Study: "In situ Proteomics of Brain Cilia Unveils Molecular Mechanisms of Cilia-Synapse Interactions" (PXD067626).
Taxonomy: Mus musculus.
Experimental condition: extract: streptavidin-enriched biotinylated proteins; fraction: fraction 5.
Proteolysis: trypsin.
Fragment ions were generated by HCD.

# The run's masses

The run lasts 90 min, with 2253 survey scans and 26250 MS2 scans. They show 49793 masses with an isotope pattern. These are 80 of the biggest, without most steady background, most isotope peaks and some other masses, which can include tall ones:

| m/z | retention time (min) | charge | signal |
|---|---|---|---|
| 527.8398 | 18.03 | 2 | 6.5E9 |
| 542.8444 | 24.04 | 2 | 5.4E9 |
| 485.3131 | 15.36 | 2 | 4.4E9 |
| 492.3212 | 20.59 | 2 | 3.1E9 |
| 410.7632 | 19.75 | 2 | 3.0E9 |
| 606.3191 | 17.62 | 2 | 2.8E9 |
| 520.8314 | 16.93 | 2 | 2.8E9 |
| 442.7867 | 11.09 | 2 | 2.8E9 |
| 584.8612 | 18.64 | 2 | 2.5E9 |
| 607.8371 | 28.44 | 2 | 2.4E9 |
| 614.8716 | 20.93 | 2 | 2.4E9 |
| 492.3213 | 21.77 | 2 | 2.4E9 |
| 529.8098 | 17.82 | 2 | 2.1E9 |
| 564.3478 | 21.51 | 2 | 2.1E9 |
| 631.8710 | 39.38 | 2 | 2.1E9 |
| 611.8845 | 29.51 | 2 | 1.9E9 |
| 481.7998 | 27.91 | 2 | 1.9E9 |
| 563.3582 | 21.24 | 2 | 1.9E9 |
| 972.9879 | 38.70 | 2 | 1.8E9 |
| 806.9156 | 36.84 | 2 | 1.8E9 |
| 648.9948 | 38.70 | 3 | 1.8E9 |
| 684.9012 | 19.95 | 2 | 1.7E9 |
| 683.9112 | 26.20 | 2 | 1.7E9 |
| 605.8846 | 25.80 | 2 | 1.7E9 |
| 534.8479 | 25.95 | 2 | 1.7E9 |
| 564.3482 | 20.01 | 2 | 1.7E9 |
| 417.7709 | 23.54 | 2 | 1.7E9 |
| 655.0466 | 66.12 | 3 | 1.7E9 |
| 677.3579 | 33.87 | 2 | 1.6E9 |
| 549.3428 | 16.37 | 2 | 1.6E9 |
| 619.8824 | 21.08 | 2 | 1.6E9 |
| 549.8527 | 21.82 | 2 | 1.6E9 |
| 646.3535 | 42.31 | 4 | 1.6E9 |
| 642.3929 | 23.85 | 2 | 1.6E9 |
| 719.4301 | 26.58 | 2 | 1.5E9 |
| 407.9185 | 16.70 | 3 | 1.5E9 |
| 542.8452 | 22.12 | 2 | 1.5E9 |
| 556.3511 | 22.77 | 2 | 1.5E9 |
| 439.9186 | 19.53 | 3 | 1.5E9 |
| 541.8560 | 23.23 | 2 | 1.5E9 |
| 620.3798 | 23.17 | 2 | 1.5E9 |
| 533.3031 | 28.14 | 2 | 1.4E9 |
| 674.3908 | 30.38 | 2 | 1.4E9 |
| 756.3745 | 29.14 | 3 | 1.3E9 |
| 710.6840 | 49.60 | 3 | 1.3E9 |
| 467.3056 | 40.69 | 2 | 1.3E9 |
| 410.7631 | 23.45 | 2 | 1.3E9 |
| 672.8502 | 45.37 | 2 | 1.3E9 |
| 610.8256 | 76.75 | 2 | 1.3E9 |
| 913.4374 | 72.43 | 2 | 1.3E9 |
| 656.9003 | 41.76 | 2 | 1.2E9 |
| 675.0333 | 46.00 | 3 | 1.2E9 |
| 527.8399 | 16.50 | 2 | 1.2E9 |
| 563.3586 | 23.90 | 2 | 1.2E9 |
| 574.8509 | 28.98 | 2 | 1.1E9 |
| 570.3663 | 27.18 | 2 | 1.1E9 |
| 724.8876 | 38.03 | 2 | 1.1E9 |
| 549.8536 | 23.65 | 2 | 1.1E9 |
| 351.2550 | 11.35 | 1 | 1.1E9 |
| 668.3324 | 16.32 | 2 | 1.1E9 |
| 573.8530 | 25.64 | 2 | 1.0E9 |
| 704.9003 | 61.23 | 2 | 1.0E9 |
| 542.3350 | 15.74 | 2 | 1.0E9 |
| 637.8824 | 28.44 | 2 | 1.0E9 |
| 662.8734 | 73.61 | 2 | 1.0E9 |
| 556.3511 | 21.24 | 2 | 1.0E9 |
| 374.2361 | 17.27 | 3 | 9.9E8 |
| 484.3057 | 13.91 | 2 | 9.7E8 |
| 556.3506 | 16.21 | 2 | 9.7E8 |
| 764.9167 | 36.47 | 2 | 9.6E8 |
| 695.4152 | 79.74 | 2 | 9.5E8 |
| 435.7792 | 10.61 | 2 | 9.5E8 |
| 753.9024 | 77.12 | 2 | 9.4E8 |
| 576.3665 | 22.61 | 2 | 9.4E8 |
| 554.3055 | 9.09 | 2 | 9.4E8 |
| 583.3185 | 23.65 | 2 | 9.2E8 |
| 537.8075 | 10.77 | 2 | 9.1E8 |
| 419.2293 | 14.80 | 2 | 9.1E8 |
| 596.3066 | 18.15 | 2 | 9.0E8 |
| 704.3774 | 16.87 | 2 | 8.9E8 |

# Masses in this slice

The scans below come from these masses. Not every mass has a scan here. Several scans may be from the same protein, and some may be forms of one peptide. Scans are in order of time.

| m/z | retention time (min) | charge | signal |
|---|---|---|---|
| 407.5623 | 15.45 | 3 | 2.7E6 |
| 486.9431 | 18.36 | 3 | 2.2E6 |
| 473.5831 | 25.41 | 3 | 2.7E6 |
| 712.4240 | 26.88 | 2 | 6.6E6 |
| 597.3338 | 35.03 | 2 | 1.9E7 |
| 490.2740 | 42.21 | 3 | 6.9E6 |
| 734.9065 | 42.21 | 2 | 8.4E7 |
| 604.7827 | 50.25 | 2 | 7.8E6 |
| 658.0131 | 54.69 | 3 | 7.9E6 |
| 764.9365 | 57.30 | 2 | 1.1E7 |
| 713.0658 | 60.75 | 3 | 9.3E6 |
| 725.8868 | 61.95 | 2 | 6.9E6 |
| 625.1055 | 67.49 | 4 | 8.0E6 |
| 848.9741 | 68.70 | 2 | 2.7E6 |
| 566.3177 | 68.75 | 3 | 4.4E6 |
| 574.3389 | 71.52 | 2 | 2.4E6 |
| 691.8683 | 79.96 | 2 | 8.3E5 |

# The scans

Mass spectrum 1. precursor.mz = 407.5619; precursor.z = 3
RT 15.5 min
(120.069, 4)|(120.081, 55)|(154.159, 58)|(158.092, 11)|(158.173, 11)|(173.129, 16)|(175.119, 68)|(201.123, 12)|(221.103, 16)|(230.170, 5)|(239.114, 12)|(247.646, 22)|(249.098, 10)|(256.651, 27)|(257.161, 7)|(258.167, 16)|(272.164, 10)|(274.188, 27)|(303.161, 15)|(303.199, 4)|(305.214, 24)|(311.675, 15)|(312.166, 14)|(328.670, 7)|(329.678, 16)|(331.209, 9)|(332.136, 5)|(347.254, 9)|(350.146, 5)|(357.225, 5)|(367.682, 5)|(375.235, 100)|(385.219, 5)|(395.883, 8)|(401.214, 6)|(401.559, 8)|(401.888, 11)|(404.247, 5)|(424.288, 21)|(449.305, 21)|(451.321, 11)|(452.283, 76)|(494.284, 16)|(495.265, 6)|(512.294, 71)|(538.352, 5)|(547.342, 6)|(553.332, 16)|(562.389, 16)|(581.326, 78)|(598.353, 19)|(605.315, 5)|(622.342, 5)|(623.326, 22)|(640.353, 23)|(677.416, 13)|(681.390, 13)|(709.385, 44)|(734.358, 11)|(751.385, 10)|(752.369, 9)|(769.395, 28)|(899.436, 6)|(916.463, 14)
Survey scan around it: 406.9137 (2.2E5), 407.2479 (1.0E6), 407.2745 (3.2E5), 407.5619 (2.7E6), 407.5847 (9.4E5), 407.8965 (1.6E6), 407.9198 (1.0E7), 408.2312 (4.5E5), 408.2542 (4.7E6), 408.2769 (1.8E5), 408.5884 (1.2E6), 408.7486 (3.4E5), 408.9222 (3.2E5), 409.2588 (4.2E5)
Putative IDs:
1. [TMTpro]-FEQHTVR | very strong, 99%
From: Mitofusin-2 (Mfn2, Q80U63)
Annotated peaks:
imm F	120.081
y1-NH3	158.092
int. TV-CO	173.129
y1	175.119
int. TV	201.123
int. HT-H2O	221.103
int. HT	239.114
y4-H2O 2+	247.646
y4 2+	256.651
y2-NH3	257.161
y2	274.188
whole tag	305.214
y5-H2O 2+	311.675
y5-NH3 2+	312.166
y3-H2O	357.225
y3	375.235
p-H2O 3+	401.559
p-NH3 3+	401.888
a1	424.288
b1	452.283
y4-H2O	494.284
y4-NH3	495.265
y4	512.294
a2	553.332
b2	581.326
y5-H2O	622.342
y5-NH3	623.326
y5	640.353
a3	681.390
b3	709.385
y6-H2O	751.385
y6-NH3	752.369
y6	769.395

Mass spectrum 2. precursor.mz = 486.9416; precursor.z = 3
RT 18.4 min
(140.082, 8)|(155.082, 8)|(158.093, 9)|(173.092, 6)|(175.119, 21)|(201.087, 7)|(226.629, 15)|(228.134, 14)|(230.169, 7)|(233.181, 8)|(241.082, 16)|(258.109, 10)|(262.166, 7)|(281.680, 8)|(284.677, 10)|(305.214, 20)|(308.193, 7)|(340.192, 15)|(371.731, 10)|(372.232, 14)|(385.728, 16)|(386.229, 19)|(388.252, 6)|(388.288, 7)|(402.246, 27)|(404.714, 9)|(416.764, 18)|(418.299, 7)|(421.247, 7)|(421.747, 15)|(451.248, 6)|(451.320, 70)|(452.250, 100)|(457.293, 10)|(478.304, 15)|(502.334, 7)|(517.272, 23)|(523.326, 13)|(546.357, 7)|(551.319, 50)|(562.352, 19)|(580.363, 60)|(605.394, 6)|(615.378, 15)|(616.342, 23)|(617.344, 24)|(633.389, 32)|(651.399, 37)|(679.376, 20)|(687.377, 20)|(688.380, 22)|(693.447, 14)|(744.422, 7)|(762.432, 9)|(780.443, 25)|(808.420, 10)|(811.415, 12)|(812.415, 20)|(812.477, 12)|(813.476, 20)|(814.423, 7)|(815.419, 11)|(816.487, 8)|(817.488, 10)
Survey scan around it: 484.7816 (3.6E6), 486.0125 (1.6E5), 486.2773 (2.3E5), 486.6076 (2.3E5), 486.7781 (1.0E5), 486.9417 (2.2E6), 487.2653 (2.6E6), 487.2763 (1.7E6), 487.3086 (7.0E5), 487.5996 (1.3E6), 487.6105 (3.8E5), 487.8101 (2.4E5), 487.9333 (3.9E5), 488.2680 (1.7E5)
Putative IDs:
1. [TMTpro]-M[Oxidation]VQEAEK[TMTpro] | very strong, 99%
From: Heat shock cognate 71 kDa protein (Hspa8, P63017)
Annotated peaks:
int. EA-CO	173.092
int. EA	201.087
int. VQ	228.134
int. QE	258.109
y2-H2O 2+	281.680
whole tag	305.214
y1	451.320
b1	452.250
a2	523.326
b2	551.319
y2-H2O	562.352
y2	580.363
b3-CH4SO	615.378
y3-H2O	633.389
y3	651.399
b3	679.376
b4-CH4SO	744.422
y4-H2O	762.432
y4	780.443
b4	808.420

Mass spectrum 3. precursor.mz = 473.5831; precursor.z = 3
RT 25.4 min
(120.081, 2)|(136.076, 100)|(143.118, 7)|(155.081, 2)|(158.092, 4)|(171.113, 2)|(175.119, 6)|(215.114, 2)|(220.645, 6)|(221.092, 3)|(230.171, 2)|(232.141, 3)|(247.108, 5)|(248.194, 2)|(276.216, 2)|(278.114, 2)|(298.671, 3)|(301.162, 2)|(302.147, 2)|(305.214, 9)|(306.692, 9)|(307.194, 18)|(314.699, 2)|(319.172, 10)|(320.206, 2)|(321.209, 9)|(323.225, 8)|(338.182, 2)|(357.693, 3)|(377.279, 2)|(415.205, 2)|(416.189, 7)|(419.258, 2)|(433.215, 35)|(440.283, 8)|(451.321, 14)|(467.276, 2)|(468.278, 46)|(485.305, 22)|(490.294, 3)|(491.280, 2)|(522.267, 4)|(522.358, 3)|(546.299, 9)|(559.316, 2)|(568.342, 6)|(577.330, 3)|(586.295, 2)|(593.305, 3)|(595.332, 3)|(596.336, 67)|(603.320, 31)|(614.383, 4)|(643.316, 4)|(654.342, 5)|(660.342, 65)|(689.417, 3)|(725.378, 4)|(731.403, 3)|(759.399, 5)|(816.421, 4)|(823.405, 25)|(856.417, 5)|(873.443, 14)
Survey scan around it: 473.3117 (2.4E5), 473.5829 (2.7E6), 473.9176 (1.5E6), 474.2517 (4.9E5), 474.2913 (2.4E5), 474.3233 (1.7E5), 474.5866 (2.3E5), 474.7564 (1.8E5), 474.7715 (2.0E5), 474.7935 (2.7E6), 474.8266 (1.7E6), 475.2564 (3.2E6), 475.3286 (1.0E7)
Putative IDs:
1. [TMTpro]-YQYGGLNSGR | very strong, 99%
From: Serine/threonine-protein phosphatase PP1-beta catalytic subunit (Ppp1cb, P62141)
Annotated peaks:
imm Y	136.076
int. GL-CO	143.118
y1-NH3	158.092
int. GL	171.113
y1	175.119
y2-NH3	215.114
int. YG	221.092
y2	232.141
int. YGG	278.114
y3-H2O	301.162
y3-NH3	302.147
whole tag	305.214
y3	319.172
y4-H2O	415.205
y4-NH3	416.189
y4	433.215
a1	440.283
b1	468.278
y5	546.299
a2	568.342
y6-NH3	586.295
b2	596.336
y6	603.320
y7-NH3	643.316
y7	660.342
a3	731.403
b3	759.399
b4	816.421
y8	823.405
b5-NH3	856.417
b5	873.443

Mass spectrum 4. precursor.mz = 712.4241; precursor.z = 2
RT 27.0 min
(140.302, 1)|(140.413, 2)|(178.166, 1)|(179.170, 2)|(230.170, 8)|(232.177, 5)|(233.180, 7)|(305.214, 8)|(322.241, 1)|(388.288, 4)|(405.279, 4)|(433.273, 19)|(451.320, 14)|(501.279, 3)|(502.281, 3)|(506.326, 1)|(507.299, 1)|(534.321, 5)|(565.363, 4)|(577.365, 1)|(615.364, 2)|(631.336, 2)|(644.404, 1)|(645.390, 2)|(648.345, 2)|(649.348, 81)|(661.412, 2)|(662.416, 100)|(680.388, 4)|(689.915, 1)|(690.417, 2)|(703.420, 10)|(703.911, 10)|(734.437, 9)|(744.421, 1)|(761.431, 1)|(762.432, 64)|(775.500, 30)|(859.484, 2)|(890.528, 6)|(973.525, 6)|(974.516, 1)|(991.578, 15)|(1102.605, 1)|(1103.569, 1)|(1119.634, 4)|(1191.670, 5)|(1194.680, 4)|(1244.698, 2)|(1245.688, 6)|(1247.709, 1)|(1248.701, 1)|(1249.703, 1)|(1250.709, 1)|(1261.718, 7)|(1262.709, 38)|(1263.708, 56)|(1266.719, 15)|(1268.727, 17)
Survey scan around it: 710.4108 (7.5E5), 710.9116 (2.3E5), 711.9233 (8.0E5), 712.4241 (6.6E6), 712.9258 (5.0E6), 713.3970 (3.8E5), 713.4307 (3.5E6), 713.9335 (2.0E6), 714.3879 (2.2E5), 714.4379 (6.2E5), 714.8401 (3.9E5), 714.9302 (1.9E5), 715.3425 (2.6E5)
Putative IDs:
1. [TMTpro]-QTDIPNK[TMTpro] | very strong, 99%
From: E3 ubiquitin-protein ligase NEDD4 (Nedd4, P46935)
Annotated peaks:
whole tag	305.214
a1	405.279
b1	433.273
y1	451.320
a2	506.326
b2	534.321
y2	565.363
b3-H2O	631.336
y3-H2O	644.404
y3-NH3	645.390
b3	649.348
y3	662.416
p-H2O 2+	703.420
p-NH3 2+	703.911
a4	734.437
b4-H2O	744.421
b4	762.432
y4	775.500
b5	859.484
y5	890.528
b6	973.525
y6	991.578

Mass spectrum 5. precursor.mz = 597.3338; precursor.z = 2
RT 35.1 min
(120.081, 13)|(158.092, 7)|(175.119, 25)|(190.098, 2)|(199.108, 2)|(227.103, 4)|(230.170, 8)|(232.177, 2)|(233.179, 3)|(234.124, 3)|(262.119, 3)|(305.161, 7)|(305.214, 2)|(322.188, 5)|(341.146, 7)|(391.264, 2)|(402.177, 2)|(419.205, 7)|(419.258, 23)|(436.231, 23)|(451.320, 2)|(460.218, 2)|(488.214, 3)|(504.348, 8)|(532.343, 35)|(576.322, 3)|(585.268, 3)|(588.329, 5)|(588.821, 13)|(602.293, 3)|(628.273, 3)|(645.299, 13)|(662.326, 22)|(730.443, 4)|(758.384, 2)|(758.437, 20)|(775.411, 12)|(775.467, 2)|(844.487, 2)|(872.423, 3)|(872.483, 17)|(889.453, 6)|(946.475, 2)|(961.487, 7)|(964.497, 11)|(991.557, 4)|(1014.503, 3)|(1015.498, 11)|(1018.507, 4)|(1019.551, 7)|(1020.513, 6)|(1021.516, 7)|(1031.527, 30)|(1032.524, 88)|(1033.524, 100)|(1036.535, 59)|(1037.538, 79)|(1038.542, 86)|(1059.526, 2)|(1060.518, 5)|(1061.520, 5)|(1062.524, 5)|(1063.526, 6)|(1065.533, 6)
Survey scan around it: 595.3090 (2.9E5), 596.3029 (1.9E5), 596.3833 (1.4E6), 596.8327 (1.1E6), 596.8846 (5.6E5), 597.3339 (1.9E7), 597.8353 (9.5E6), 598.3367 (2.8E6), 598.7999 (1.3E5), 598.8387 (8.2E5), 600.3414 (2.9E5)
Putative IDs:
1. [TMTpro]-NLPENFR | very strong, 98%
From: Stromal membrane-associated protein 1 (Smap1, Q91VZ6)
Annotated peaks:
imm F	120.081
y1-NH3	158.092
y1	175.119
y2-NH3	305.161
whole tag	305.214
y2	322.188
int. PEN	341.146
a1	391.264
y3-NH3	419.205
b1	419.258
y3	436.231
int. PENF	488.214
a2	504.348
b2	532.343
p-H2O 2+	588.329
p-NH3 2+	588.821
y5-NH3	645.299
y5	662.326
a4	730.443
y6-NH3	758.384
b4	758.437
y6	775.411
a5	844.487
b5	872.483
a6	991.557
b6	1019.551

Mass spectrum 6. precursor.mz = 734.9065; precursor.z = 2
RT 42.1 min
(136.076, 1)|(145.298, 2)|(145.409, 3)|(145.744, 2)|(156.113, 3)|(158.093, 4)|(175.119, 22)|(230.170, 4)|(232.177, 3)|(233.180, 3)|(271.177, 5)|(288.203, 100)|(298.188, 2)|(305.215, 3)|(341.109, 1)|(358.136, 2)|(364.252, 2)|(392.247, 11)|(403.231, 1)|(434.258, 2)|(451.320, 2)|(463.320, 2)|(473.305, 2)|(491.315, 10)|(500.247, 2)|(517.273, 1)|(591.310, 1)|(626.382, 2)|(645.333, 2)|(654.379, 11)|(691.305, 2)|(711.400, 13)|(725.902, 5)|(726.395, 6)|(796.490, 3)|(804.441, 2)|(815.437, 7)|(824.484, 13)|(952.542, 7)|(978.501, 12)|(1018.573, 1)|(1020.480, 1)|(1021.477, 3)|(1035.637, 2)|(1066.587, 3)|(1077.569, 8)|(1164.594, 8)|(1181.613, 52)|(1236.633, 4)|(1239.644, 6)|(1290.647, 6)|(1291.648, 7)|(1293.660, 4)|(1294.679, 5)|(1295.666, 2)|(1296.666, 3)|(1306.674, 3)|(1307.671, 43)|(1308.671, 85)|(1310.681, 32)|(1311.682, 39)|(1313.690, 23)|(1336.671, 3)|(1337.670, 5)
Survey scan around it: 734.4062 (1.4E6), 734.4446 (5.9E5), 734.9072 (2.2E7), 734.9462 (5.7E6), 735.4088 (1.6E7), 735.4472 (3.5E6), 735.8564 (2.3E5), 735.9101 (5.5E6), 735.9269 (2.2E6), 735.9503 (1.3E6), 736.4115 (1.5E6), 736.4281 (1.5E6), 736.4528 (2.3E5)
Putative IDs:
1. [TMTpro]-SVYGLQNDIR | very strong, 99%
From: Regulator of G-protein signaling 7 (Rgs7, O54829)
Annotated peaks:
imm Y	136.076
y1-NH3	158.093
y1	175.119
y2-NH3	271.177
y2	288.203
whole tag	305.215
int. QND	358.136
a1	364.252
b1	392.247
y3	403.231
a2	463.320
b2-H2O	473.305
b2	491.315
y4-NH3	500.247
y4	517.273
a3	626.382
y5	645.333
b3	654.379
b4	711.400
p-H2O 2+	725.902
p-NH3 2+	726.395
a5	796.490
y7	815.437
b5	824.484
b6	952.542
y8	978.501
b7	1066.587
y9	1077.569
b8-NH3	1164.594
b8	1181.613

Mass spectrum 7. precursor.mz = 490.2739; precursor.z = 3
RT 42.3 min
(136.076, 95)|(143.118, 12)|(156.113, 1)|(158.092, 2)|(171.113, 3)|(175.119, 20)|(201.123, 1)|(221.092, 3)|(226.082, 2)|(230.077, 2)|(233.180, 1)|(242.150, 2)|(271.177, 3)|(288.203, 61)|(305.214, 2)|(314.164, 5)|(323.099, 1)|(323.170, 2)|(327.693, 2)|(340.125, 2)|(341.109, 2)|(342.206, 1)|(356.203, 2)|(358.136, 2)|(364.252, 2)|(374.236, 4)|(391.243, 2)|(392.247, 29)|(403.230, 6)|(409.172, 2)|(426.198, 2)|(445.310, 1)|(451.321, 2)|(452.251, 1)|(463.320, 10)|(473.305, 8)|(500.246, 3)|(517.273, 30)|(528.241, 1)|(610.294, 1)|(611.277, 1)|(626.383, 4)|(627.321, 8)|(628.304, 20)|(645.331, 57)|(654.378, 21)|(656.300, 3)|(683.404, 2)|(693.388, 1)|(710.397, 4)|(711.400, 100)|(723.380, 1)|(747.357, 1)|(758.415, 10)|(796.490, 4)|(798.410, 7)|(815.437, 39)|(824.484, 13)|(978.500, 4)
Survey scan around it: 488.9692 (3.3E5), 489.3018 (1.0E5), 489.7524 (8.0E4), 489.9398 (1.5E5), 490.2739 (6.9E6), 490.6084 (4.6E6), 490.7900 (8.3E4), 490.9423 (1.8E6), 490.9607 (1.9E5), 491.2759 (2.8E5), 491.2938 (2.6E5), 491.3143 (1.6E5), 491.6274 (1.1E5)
Same neutral mass as scan 6, at another charge and at about the same time. Shared peaks include that scan's b5, y1, y2, y3, y4, y5, y7 and y8.
Putative IDs:
1. [TMTpro]-SVYGLQNDIR | very strong, 99%
From: Regulator of G-protein signaling 7 (Rgs7, O54829)
Annotated peaks:
imm Y	136.076
int. GL-CO	143.118
y1-NH3	158.092
int. GL	171.113
y1	175.119
int. YG	221.092
int. ND	230.077
int. LQ	242.150
y2-NH3	271.177
y2	288.203
whole tag	305.214
y5-H2O 2+	314.164
y5 2+	323.170
int. QND	358.136
a1	364.252
b1	392.247
y3	403.230
a2	463.320
b2-H2O	473.305
y4-NH3	500.246
y4	517.273
a3	626.383
y5-H2O	627.321
y5-NH3	628.304
y5	645.331
b3	654.378
a4	683.404
b4-H2O	693.388
b4	711.400
y6	758.415
a5	796.490
y7-NH3	798.410
y7	815.437
b5	824.484
y8	978.500

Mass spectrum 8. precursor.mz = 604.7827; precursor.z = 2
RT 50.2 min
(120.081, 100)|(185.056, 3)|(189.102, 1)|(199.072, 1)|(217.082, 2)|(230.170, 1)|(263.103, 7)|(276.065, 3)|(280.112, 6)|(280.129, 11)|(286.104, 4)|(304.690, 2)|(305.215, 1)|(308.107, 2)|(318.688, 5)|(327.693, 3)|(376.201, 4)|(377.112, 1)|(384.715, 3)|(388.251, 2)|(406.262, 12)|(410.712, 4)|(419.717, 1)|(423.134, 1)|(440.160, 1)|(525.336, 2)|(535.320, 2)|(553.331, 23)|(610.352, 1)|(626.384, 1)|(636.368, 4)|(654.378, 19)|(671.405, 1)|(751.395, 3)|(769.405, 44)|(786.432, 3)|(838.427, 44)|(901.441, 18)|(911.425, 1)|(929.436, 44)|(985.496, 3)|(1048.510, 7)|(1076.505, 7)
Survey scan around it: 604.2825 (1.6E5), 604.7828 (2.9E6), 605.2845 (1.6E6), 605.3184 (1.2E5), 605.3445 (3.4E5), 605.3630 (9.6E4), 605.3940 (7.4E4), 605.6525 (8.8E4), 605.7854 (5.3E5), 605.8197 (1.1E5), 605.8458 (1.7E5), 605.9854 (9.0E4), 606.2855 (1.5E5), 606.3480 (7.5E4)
Putative IDs:
1. [TMTpro]-TFTDC[Carbamidomethyl]FN | very strong, 99%
From: Serine/threonine-protein phosphatase PP1-beta catalytic subunit (Ppp1cb, P62141) (or a close relative)
Annotated peaks:
imm F	120.081
int. TD-H2O	199.072
int. TD	217.082
y2-NH3	263.103
int. DC[Carbamidomethyl]	276.065
int. C[Carbamidomethyl]F-CO	280.112
y2	280.129
whole tag	305.215
int. C[Carbamidomethyl]F	308.107
int. TDC[Carbamidomethyl]	377.112
b1	406.262
y3-NH3	423.134
y3	440.160
a2	525.336
b2-H2O	535.320
b2	553.331
a3	626.384
b3-H2O	636.368
b3	654.378
b4-H2O	751.395
b4	769.405
a5	901.441
b5-H2O	911.425
b5	929.436
a6	1048.510
b6	1076.505

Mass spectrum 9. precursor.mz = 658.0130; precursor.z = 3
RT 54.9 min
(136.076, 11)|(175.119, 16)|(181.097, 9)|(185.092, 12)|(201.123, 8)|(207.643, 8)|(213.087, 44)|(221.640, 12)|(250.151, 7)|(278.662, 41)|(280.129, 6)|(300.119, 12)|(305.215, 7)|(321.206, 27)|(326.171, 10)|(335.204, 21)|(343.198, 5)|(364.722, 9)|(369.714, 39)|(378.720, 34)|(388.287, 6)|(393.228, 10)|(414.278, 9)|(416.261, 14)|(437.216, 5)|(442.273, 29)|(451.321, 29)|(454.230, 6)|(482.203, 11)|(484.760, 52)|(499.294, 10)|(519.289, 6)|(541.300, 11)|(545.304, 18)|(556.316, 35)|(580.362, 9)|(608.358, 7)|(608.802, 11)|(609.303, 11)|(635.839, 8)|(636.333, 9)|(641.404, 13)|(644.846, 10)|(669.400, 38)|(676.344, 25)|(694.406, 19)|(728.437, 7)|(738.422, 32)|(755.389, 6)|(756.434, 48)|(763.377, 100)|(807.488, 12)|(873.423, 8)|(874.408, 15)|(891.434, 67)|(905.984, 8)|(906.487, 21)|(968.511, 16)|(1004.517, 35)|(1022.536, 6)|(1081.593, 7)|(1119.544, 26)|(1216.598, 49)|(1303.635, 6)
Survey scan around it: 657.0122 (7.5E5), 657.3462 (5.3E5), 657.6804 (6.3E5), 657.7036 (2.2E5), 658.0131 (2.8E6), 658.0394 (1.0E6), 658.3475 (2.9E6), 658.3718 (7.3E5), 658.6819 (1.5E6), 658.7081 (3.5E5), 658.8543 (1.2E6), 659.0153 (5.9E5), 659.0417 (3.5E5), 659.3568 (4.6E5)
Putative IDs:
1. [TMTpro]-HGGLSPDLQSMEQIR | very strong, 99%
From: Serine/threonine-protein phosphatase PP1-beta catalytic subunit (Ppp1cb, P62141) (or a close relative)
Annotated peaks:
y1	175.119
int. SP	185.092
int. LS	201.123
int. PD	213.087
b1 2+	221.640
b2 2+	250.151
b3 2+	278.662
int. SPD	300.119
whole tag	305.215
int. PDL	326.171
b4 2+	335.204
b5-H2O 2+	369.714
b5 2+	378.720
a1	414.278
y3	416.261
y7-H2O 2+	437.216
b1	442.273
int. PDLQ	454.230
b7 2+	484.760
b2	499.294
b8 2+	541.300
y4	545.304
b3	556.316
y10 2+	608.802
y10 2+ isotope	609.303
a4	641.404
b4	669.400
y5	676.344
a5	728.437
b5-H2O	738.422
b5	756.434
y6	763.377
y7-H2O	873.423
y7-NH3	874.408
y7	891.434
b7	968.511
y8	1004.517
b8	1081.593
y9	1119.544
y10	1216.598
y11	1303.635

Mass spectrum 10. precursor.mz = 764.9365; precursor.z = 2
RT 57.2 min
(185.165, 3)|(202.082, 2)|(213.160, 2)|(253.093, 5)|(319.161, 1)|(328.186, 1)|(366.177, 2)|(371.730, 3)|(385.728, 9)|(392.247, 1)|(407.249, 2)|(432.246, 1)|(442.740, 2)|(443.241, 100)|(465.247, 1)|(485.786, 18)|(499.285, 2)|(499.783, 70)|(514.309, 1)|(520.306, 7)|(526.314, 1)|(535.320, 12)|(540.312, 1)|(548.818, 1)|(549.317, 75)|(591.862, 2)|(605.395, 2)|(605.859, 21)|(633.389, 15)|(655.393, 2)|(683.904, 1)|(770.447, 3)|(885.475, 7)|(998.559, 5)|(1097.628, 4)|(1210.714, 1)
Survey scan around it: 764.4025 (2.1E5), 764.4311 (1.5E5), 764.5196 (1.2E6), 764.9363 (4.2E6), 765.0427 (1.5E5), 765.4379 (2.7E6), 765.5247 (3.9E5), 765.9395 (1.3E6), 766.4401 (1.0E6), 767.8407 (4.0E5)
Putative IDs:
1. [TMTpro]-SQIHDIVLVGGS | very strong, 99%
From: Heat shock cognate 71 kDa protein (Hspa8, P63017)
Annotated peaks:
int. IV-CO	185.165
y3-H2O	202.082
int. IV	213.160
int. HD	253.093
y4	319.161
int. DIV	328.186
int. IHD	366.177
b1	392.247
y5	432.246
int. HDIV	465.247
b6 2+	499.783
b2	520.306
b7-H2O 2+	540.312
b7 2+	549.317
a3	605.395
b8 2+	605.859
b3	633.389
b9 2+	655.393
b10 2+	683.904
b4	770.447
b5	885.475
b6	998.559
b7	1097.628
b8	1210.714

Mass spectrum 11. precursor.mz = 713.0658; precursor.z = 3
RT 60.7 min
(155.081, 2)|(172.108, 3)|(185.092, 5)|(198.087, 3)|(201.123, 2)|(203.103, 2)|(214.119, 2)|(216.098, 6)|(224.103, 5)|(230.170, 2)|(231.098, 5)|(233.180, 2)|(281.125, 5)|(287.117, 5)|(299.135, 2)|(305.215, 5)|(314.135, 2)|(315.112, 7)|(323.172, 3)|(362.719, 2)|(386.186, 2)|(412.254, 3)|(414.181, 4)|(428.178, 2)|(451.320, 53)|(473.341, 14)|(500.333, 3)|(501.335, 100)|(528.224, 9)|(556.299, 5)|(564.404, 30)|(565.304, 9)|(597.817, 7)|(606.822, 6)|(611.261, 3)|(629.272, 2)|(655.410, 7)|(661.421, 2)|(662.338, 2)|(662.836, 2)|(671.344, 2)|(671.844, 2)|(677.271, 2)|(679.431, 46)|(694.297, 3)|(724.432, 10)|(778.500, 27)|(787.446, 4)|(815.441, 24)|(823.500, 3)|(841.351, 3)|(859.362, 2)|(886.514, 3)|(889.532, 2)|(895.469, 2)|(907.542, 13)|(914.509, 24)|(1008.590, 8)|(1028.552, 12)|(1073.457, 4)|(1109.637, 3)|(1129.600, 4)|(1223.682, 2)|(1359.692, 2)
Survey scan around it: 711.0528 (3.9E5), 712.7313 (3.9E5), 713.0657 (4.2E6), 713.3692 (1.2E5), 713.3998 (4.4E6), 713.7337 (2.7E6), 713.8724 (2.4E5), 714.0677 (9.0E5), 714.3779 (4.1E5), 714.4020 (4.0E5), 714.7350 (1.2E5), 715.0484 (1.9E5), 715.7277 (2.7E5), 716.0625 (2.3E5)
Putative IDs:
1. [TMTpro]-PVPGC[Carbamidomethyl]VNTTEVDIK[TMTpro] | very strong, 99%
From: Regulator of G-protein signaling 7 (Rgs7, O54829)
Annotated peaks:
int. PG	155.081
int. TT-H2O	185.092
int. NT-H2O	198.087
int. TT	203.103
int. VN	214.119
int. NT	216.098
int. TE	231.098
whole tag	305.215
int. PGC[Carbamidomethyl]	315.112
int. VPGC[Carbamidomethyl]	414.181
y1	451.320
a2	473.341
b2	501.335
int. PGC[Carbamidomethyl]VN	528.224
y2	564.404
int. PGC[Carbamidomethyl]VNT	629.272
b4	655.410
y3-H2O	661.421
y3	679.431
y4	778.500
a5	787.446
b5	815.441
a6	886.514
y5-H2O	889.532
y5	907.542
b6	914.509
y6	1008.590
b7	1028.552
y7	1109.637
b8	1129.600
y8	1223.682
b10	1359.692

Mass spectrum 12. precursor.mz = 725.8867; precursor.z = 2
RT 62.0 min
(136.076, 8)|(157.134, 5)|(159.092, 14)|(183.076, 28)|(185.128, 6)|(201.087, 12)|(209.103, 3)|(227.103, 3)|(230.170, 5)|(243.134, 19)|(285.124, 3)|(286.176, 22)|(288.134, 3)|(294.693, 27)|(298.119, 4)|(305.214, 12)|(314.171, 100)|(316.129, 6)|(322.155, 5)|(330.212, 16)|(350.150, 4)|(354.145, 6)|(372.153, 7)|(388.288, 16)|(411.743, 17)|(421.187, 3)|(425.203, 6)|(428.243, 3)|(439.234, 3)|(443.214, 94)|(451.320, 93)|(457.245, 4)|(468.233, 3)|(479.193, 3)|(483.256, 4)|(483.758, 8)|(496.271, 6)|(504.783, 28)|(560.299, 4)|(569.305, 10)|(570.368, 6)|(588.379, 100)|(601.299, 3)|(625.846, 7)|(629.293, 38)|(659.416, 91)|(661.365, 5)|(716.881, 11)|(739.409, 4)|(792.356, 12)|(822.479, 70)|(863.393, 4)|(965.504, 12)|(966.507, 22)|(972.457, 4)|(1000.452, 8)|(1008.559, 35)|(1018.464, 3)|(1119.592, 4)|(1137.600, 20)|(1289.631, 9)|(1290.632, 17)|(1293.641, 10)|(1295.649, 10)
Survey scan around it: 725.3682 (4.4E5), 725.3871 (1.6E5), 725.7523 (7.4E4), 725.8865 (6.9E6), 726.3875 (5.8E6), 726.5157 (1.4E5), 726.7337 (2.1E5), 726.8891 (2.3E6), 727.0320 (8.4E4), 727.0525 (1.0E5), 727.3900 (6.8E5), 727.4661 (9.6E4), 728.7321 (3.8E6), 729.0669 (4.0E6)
Putative IDs:
1. [Acetyl]-SALEWYAHK[TMTpro] | very strong, 99%
From: Acyl-coenzyme A thioesterase MBLAC2 (Mblac2, Q8BL86)
Annotated peaks:
imm Y	136.076
int. AL-CO	157.134
imm W	159.092
b2-H2O	183.076
int. AL	185.128
b2	201.087
int. AH	209.103
int. LE	243.134
a3	286.176
int. EW-CO	288.134
int. EW-H2O	298.119
whole tag	305.214
b3	314.171
int. EW	316.129
int. WY-CO	322.155
int. WY	350.150
y4 2+	411.743
int. WYA	421.187
b4-H2O	425.203
b4	443.214
y1	451.320
int. EWY	479.193
y5-NH3 2+	496.271
y5 2+	504.783
y6-H2O 2+	560.299
y6 2+	569.305
y2-H2O	570.368
y2	588.379
a5	601.299
y7 2+	625.846
b5	629.293
y3	659.416
y8 2+	661.365
p-H2O 2+	716.881
b6	792.356
y4	822.479
b7	863.393
a8	972.457
b8	1000.452
y5	1008.559
y6-H2O	1119.592
y6	1137.600

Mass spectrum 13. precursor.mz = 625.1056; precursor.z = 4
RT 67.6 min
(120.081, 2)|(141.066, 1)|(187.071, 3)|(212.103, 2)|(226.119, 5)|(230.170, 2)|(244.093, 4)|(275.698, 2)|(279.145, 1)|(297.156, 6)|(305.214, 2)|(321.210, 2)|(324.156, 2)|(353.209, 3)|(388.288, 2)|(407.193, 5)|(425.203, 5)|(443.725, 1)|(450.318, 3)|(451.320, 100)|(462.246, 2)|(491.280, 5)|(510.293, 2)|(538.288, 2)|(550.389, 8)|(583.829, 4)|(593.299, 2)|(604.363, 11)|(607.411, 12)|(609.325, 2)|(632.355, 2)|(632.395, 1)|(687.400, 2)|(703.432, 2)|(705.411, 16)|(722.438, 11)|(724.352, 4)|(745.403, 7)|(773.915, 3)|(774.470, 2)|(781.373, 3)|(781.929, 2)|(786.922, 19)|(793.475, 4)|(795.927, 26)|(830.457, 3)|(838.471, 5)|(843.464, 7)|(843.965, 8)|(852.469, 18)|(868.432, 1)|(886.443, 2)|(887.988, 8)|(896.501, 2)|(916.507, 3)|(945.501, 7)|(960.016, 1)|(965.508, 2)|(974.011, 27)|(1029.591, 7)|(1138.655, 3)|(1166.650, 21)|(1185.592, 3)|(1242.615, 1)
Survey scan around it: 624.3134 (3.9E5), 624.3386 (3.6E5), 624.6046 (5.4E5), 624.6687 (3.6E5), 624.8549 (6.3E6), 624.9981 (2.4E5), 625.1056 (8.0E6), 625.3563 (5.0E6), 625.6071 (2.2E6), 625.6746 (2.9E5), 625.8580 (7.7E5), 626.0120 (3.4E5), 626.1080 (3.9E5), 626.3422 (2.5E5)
Putative IDs:
1. [TMTpro]-GELTPNLHPPETIADGVK[TMTpro] at M+1 | very strong, 99%
From: Serine racemase (Srr, Q9QZX7)
Annotated peaks:
int. AD	187.071
int. PN	212.103
int. ADG	244.093
y2 2+	275.698
whole tag	305.214
int. PPE	324.156
y4-NH3 2+	353.209
int. PPET	425.203
y1	451.320
int. PNLH	462.246
b2	491.280
int. PPETI	538.288
y2	550.389
b8 2+	583.829
b3	604.363
y3	607.411
int. PPETIA	609.325
b9 2+	632.355
b4-H2O	687.400
b4	705.411
y4	722.438
b11 2+	745.403
b12-H2O 2+	786.922
y5	793.475
b12 2+	795.927
b13-H2O 2+	843.464
b13-H2O 2+ isotope	843.965
b13 2+	852.469
b14 2+	887.988
y14 2+	896.501
b6	916.507
b15 2+	945.501
b16-NH3 2+	965.508
b16 2+	974.011
b7	1029.591
a8	1138.655
b8	1166.650

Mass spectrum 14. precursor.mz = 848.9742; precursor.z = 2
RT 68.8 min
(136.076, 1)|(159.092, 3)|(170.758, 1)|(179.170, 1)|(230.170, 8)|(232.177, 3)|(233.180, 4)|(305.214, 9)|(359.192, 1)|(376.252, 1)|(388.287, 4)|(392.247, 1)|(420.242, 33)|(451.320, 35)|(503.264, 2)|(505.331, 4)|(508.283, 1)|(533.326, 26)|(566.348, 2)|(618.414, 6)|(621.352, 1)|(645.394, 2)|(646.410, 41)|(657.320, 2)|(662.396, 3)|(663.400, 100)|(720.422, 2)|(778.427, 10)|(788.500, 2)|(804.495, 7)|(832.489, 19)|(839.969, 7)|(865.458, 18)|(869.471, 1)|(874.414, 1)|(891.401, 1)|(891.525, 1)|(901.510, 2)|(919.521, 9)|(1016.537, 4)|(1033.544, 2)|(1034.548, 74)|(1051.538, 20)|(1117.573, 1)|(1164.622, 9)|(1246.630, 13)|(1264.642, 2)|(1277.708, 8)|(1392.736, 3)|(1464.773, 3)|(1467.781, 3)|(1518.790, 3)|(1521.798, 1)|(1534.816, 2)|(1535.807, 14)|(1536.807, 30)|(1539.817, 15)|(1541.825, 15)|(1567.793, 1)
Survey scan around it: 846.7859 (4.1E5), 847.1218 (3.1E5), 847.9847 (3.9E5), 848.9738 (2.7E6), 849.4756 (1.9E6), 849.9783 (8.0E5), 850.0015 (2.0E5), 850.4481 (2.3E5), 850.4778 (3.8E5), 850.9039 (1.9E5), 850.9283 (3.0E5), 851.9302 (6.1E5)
Putative IDs:
1. [TMTpro]-DLLWSDPDK[TMTpro] | very strong, 99%
From: Serine/threonine-protein phosphatase PP1-beta catalytic subunit (Ppp1cb, P62141) (or a close relative)
Annotated peaks:
imm W	159.092
whole tag	305.214
a1	392.247
b1	420.242
y1	451.320
a2	505.331
b2	533.326
y2	566.348
a3	618.414
y3-H2O	645.394
b3	646.410
y3	663.400
y4	778.427
a4	804.495
b4	832.489
p-H2O 2+	839.969
y5	865.458
a5	891.525
b5-H2O	901.510
b5	919.521
b6-H2O	1016.537
b6	1034.548
y6	1051.538
y7	1164.622
b8	1246.630
y8	1277.708

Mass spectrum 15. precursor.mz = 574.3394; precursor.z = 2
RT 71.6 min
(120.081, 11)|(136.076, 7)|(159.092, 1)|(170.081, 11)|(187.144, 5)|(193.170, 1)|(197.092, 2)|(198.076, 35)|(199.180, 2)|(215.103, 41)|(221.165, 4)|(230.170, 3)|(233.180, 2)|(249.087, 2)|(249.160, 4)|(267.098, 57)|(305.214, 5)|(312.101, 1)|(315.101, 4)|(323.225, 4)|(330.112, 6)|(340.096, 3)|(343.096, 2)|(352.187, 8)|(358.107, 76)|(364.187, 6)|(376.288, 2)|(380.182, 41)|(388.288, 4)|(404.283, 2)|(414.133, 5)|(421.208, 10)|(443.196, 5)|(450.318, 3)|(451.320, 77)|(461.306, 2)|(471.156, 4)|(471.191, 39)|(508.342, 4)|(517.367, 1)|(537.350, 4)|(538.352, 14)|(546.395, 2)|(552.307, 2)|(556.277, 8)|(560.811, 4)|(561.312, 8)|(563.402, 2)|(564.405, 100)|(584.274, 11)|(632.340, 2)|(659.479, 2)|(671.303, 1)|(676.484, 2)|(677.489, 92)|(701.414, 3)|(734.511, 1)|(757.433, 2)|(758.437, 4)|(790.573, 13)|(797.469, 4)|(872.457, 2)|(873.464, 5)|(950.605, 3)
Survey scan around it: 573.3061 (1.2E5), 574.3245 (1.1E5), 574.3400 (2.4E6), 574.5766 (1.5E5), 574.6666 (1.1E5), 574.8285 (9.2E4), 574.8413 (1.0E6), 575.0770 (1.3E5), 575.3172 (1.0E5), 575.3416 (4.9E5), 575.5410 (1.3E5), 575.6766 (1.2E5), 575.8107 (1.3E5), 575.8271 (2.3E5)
Putative IDs: no peptide assigned

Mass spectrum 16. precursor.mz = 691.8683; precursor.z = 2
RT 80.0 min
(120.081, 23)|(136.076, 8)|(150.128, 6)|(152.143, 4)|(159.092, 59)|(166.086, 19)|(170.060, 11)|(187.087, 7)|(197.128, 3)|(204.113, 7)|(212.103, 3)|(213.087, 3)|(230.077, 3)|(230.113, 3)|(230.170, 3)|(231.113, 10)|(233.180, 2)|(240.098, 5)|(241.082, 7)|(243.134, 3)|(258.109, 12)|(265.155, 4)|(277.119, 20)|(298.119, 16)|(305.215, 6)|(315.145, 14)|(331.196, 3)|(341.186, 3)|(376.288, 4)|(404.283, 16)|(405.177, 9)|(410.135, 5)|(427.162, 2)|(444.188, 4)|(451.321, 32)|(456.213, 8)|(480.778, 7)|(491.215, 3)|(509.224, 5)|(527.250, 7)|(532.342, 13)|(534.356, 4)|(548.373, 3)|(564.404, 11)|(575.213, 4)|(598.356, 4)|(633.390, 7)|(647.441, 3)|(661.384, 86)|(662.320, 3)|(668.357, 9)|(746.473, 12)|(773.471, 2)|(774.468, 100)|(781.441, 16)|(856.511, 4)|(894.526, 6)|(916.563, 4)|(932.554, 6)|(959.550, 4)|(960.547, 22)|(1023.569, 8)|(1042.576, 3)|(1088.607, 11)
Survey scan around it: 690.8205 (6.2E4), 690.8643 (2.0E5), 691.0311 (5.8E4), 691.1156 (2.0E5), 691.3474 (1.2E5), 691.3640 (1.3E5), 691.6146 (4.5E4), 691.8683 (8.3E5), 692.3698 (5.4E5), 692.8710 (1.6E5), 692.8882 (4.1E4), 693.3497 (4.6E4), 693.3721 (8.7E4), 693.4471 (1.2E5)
Putative IDs:
1. [TMTpro]-VQEIWQEF | very strong, 99%
From: Regulator of G-protein signaling 7 (Rgs7, O54829)
Annotated peaks:
imm F	120.081
imm W	159.092
y1	166.086
int. QE-CO	230.113
int. QE-H2O	240.098
int. EI	243.134
int. QE	258.109
y2-H2O	277.119
whole tag	305.215
int. WQ	315.145
a1	376.288
b1	404.283
y3-H2O	405.177
int. WQE	444.188
b2	532.342
a3	633.390
b3	661.384
a4	746.473
b4	774.468
a5	932.554
b5	960.547
b6	1088.607

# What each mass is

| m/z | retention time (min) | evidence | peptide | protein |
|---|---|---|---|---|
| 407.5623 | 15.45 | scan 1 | [TMTpro]-FEQHTVR | Mfn2 |
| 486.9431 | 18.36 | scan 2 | [TMTpro]-M[Oxidation]VQEAEK[TMTpro] | Hspa8 |
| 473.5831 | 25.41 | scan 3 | [TMTpro]-YQYGGLNSGR | Ppp1cb |
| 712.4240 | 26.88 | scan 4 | [TMTpro]-QTDIPNK[TMTpro] | Nedd4 |
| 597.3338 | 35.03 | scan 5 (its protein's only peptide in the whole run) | [TMTpro]-NLPENFR | Smap1 (rests on one peptide) |
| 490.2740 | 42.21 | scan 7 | [TMTpro]-SVYGLQNDIR | Rgs7 |
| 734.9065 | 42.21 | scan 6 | [TMTpro]-SVYGLQNDIR | Rgs7 |
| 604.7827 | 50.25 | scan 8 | [TMTpro]-TFTDC[Carbamidomethyl]FN | Ppp1cb (or a close relative) |
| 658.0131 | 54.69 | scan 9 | [TMTpro]-HGGLSPDLQSMEQIR | Ppp1cb (or a close relative) |
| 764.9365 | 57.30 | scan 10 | [TMTpro]-SQIHDIVLVGGS | Hspa8 |
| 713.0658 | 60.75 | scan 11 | [TMTpro]-PVPGC[Carbamidomethyl]VNTTEVDIK[TMTpro] | Rgs7 |
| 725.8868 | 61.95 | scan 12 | [Acetyl]-SALEWYAHK[TMTpro] | Mblac2 |
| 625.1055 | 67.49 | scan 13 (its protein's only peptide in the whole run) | [TMTpro]-GELTPNLHPPETIADGVK[TMTpro] at M+1 | Srr (rests on one peptide) |
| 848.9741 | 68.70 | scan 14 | [TMTpro]-DLLWSDPDK[TMTpro] | Ppp1cb (or a close relative) |
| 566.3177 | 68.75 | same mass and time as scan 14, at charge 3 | [TMTpro]-DLLWSDPDK[TMTpro] | Ppp1cb (or a close relative) |
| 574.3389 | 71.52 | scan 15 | unlabelled | - |
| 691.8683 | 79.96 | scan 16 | [TMTpro]-VQEIWQEF | Rgs7 |

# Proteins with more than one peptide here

- Scans 2 and 10: 2 peptides of Heat shock cognate 71 kDa protein (Hspa8, P63017). These scans cover residues 329-340 and 518-524 of its 646 residues.
- Scans 3, 8, 9 and 14: 4 peptides of Serine/threonine-protein phosphatase PP1-beta catalytic subunit (Ppp1cb, P62141). These scans cover residues 150-156, 172-186, 202-210 and 304-313 of its 327 residues. 3 of the peptides could also come from a close relative.
- Scans 6, 7, 11 and 16: 3 peptides of Regulator of G-protein signaling 7 (Rgs7, O54829). These scans cover residues 202-215, 229-238 and 381-388 of its 469 residues.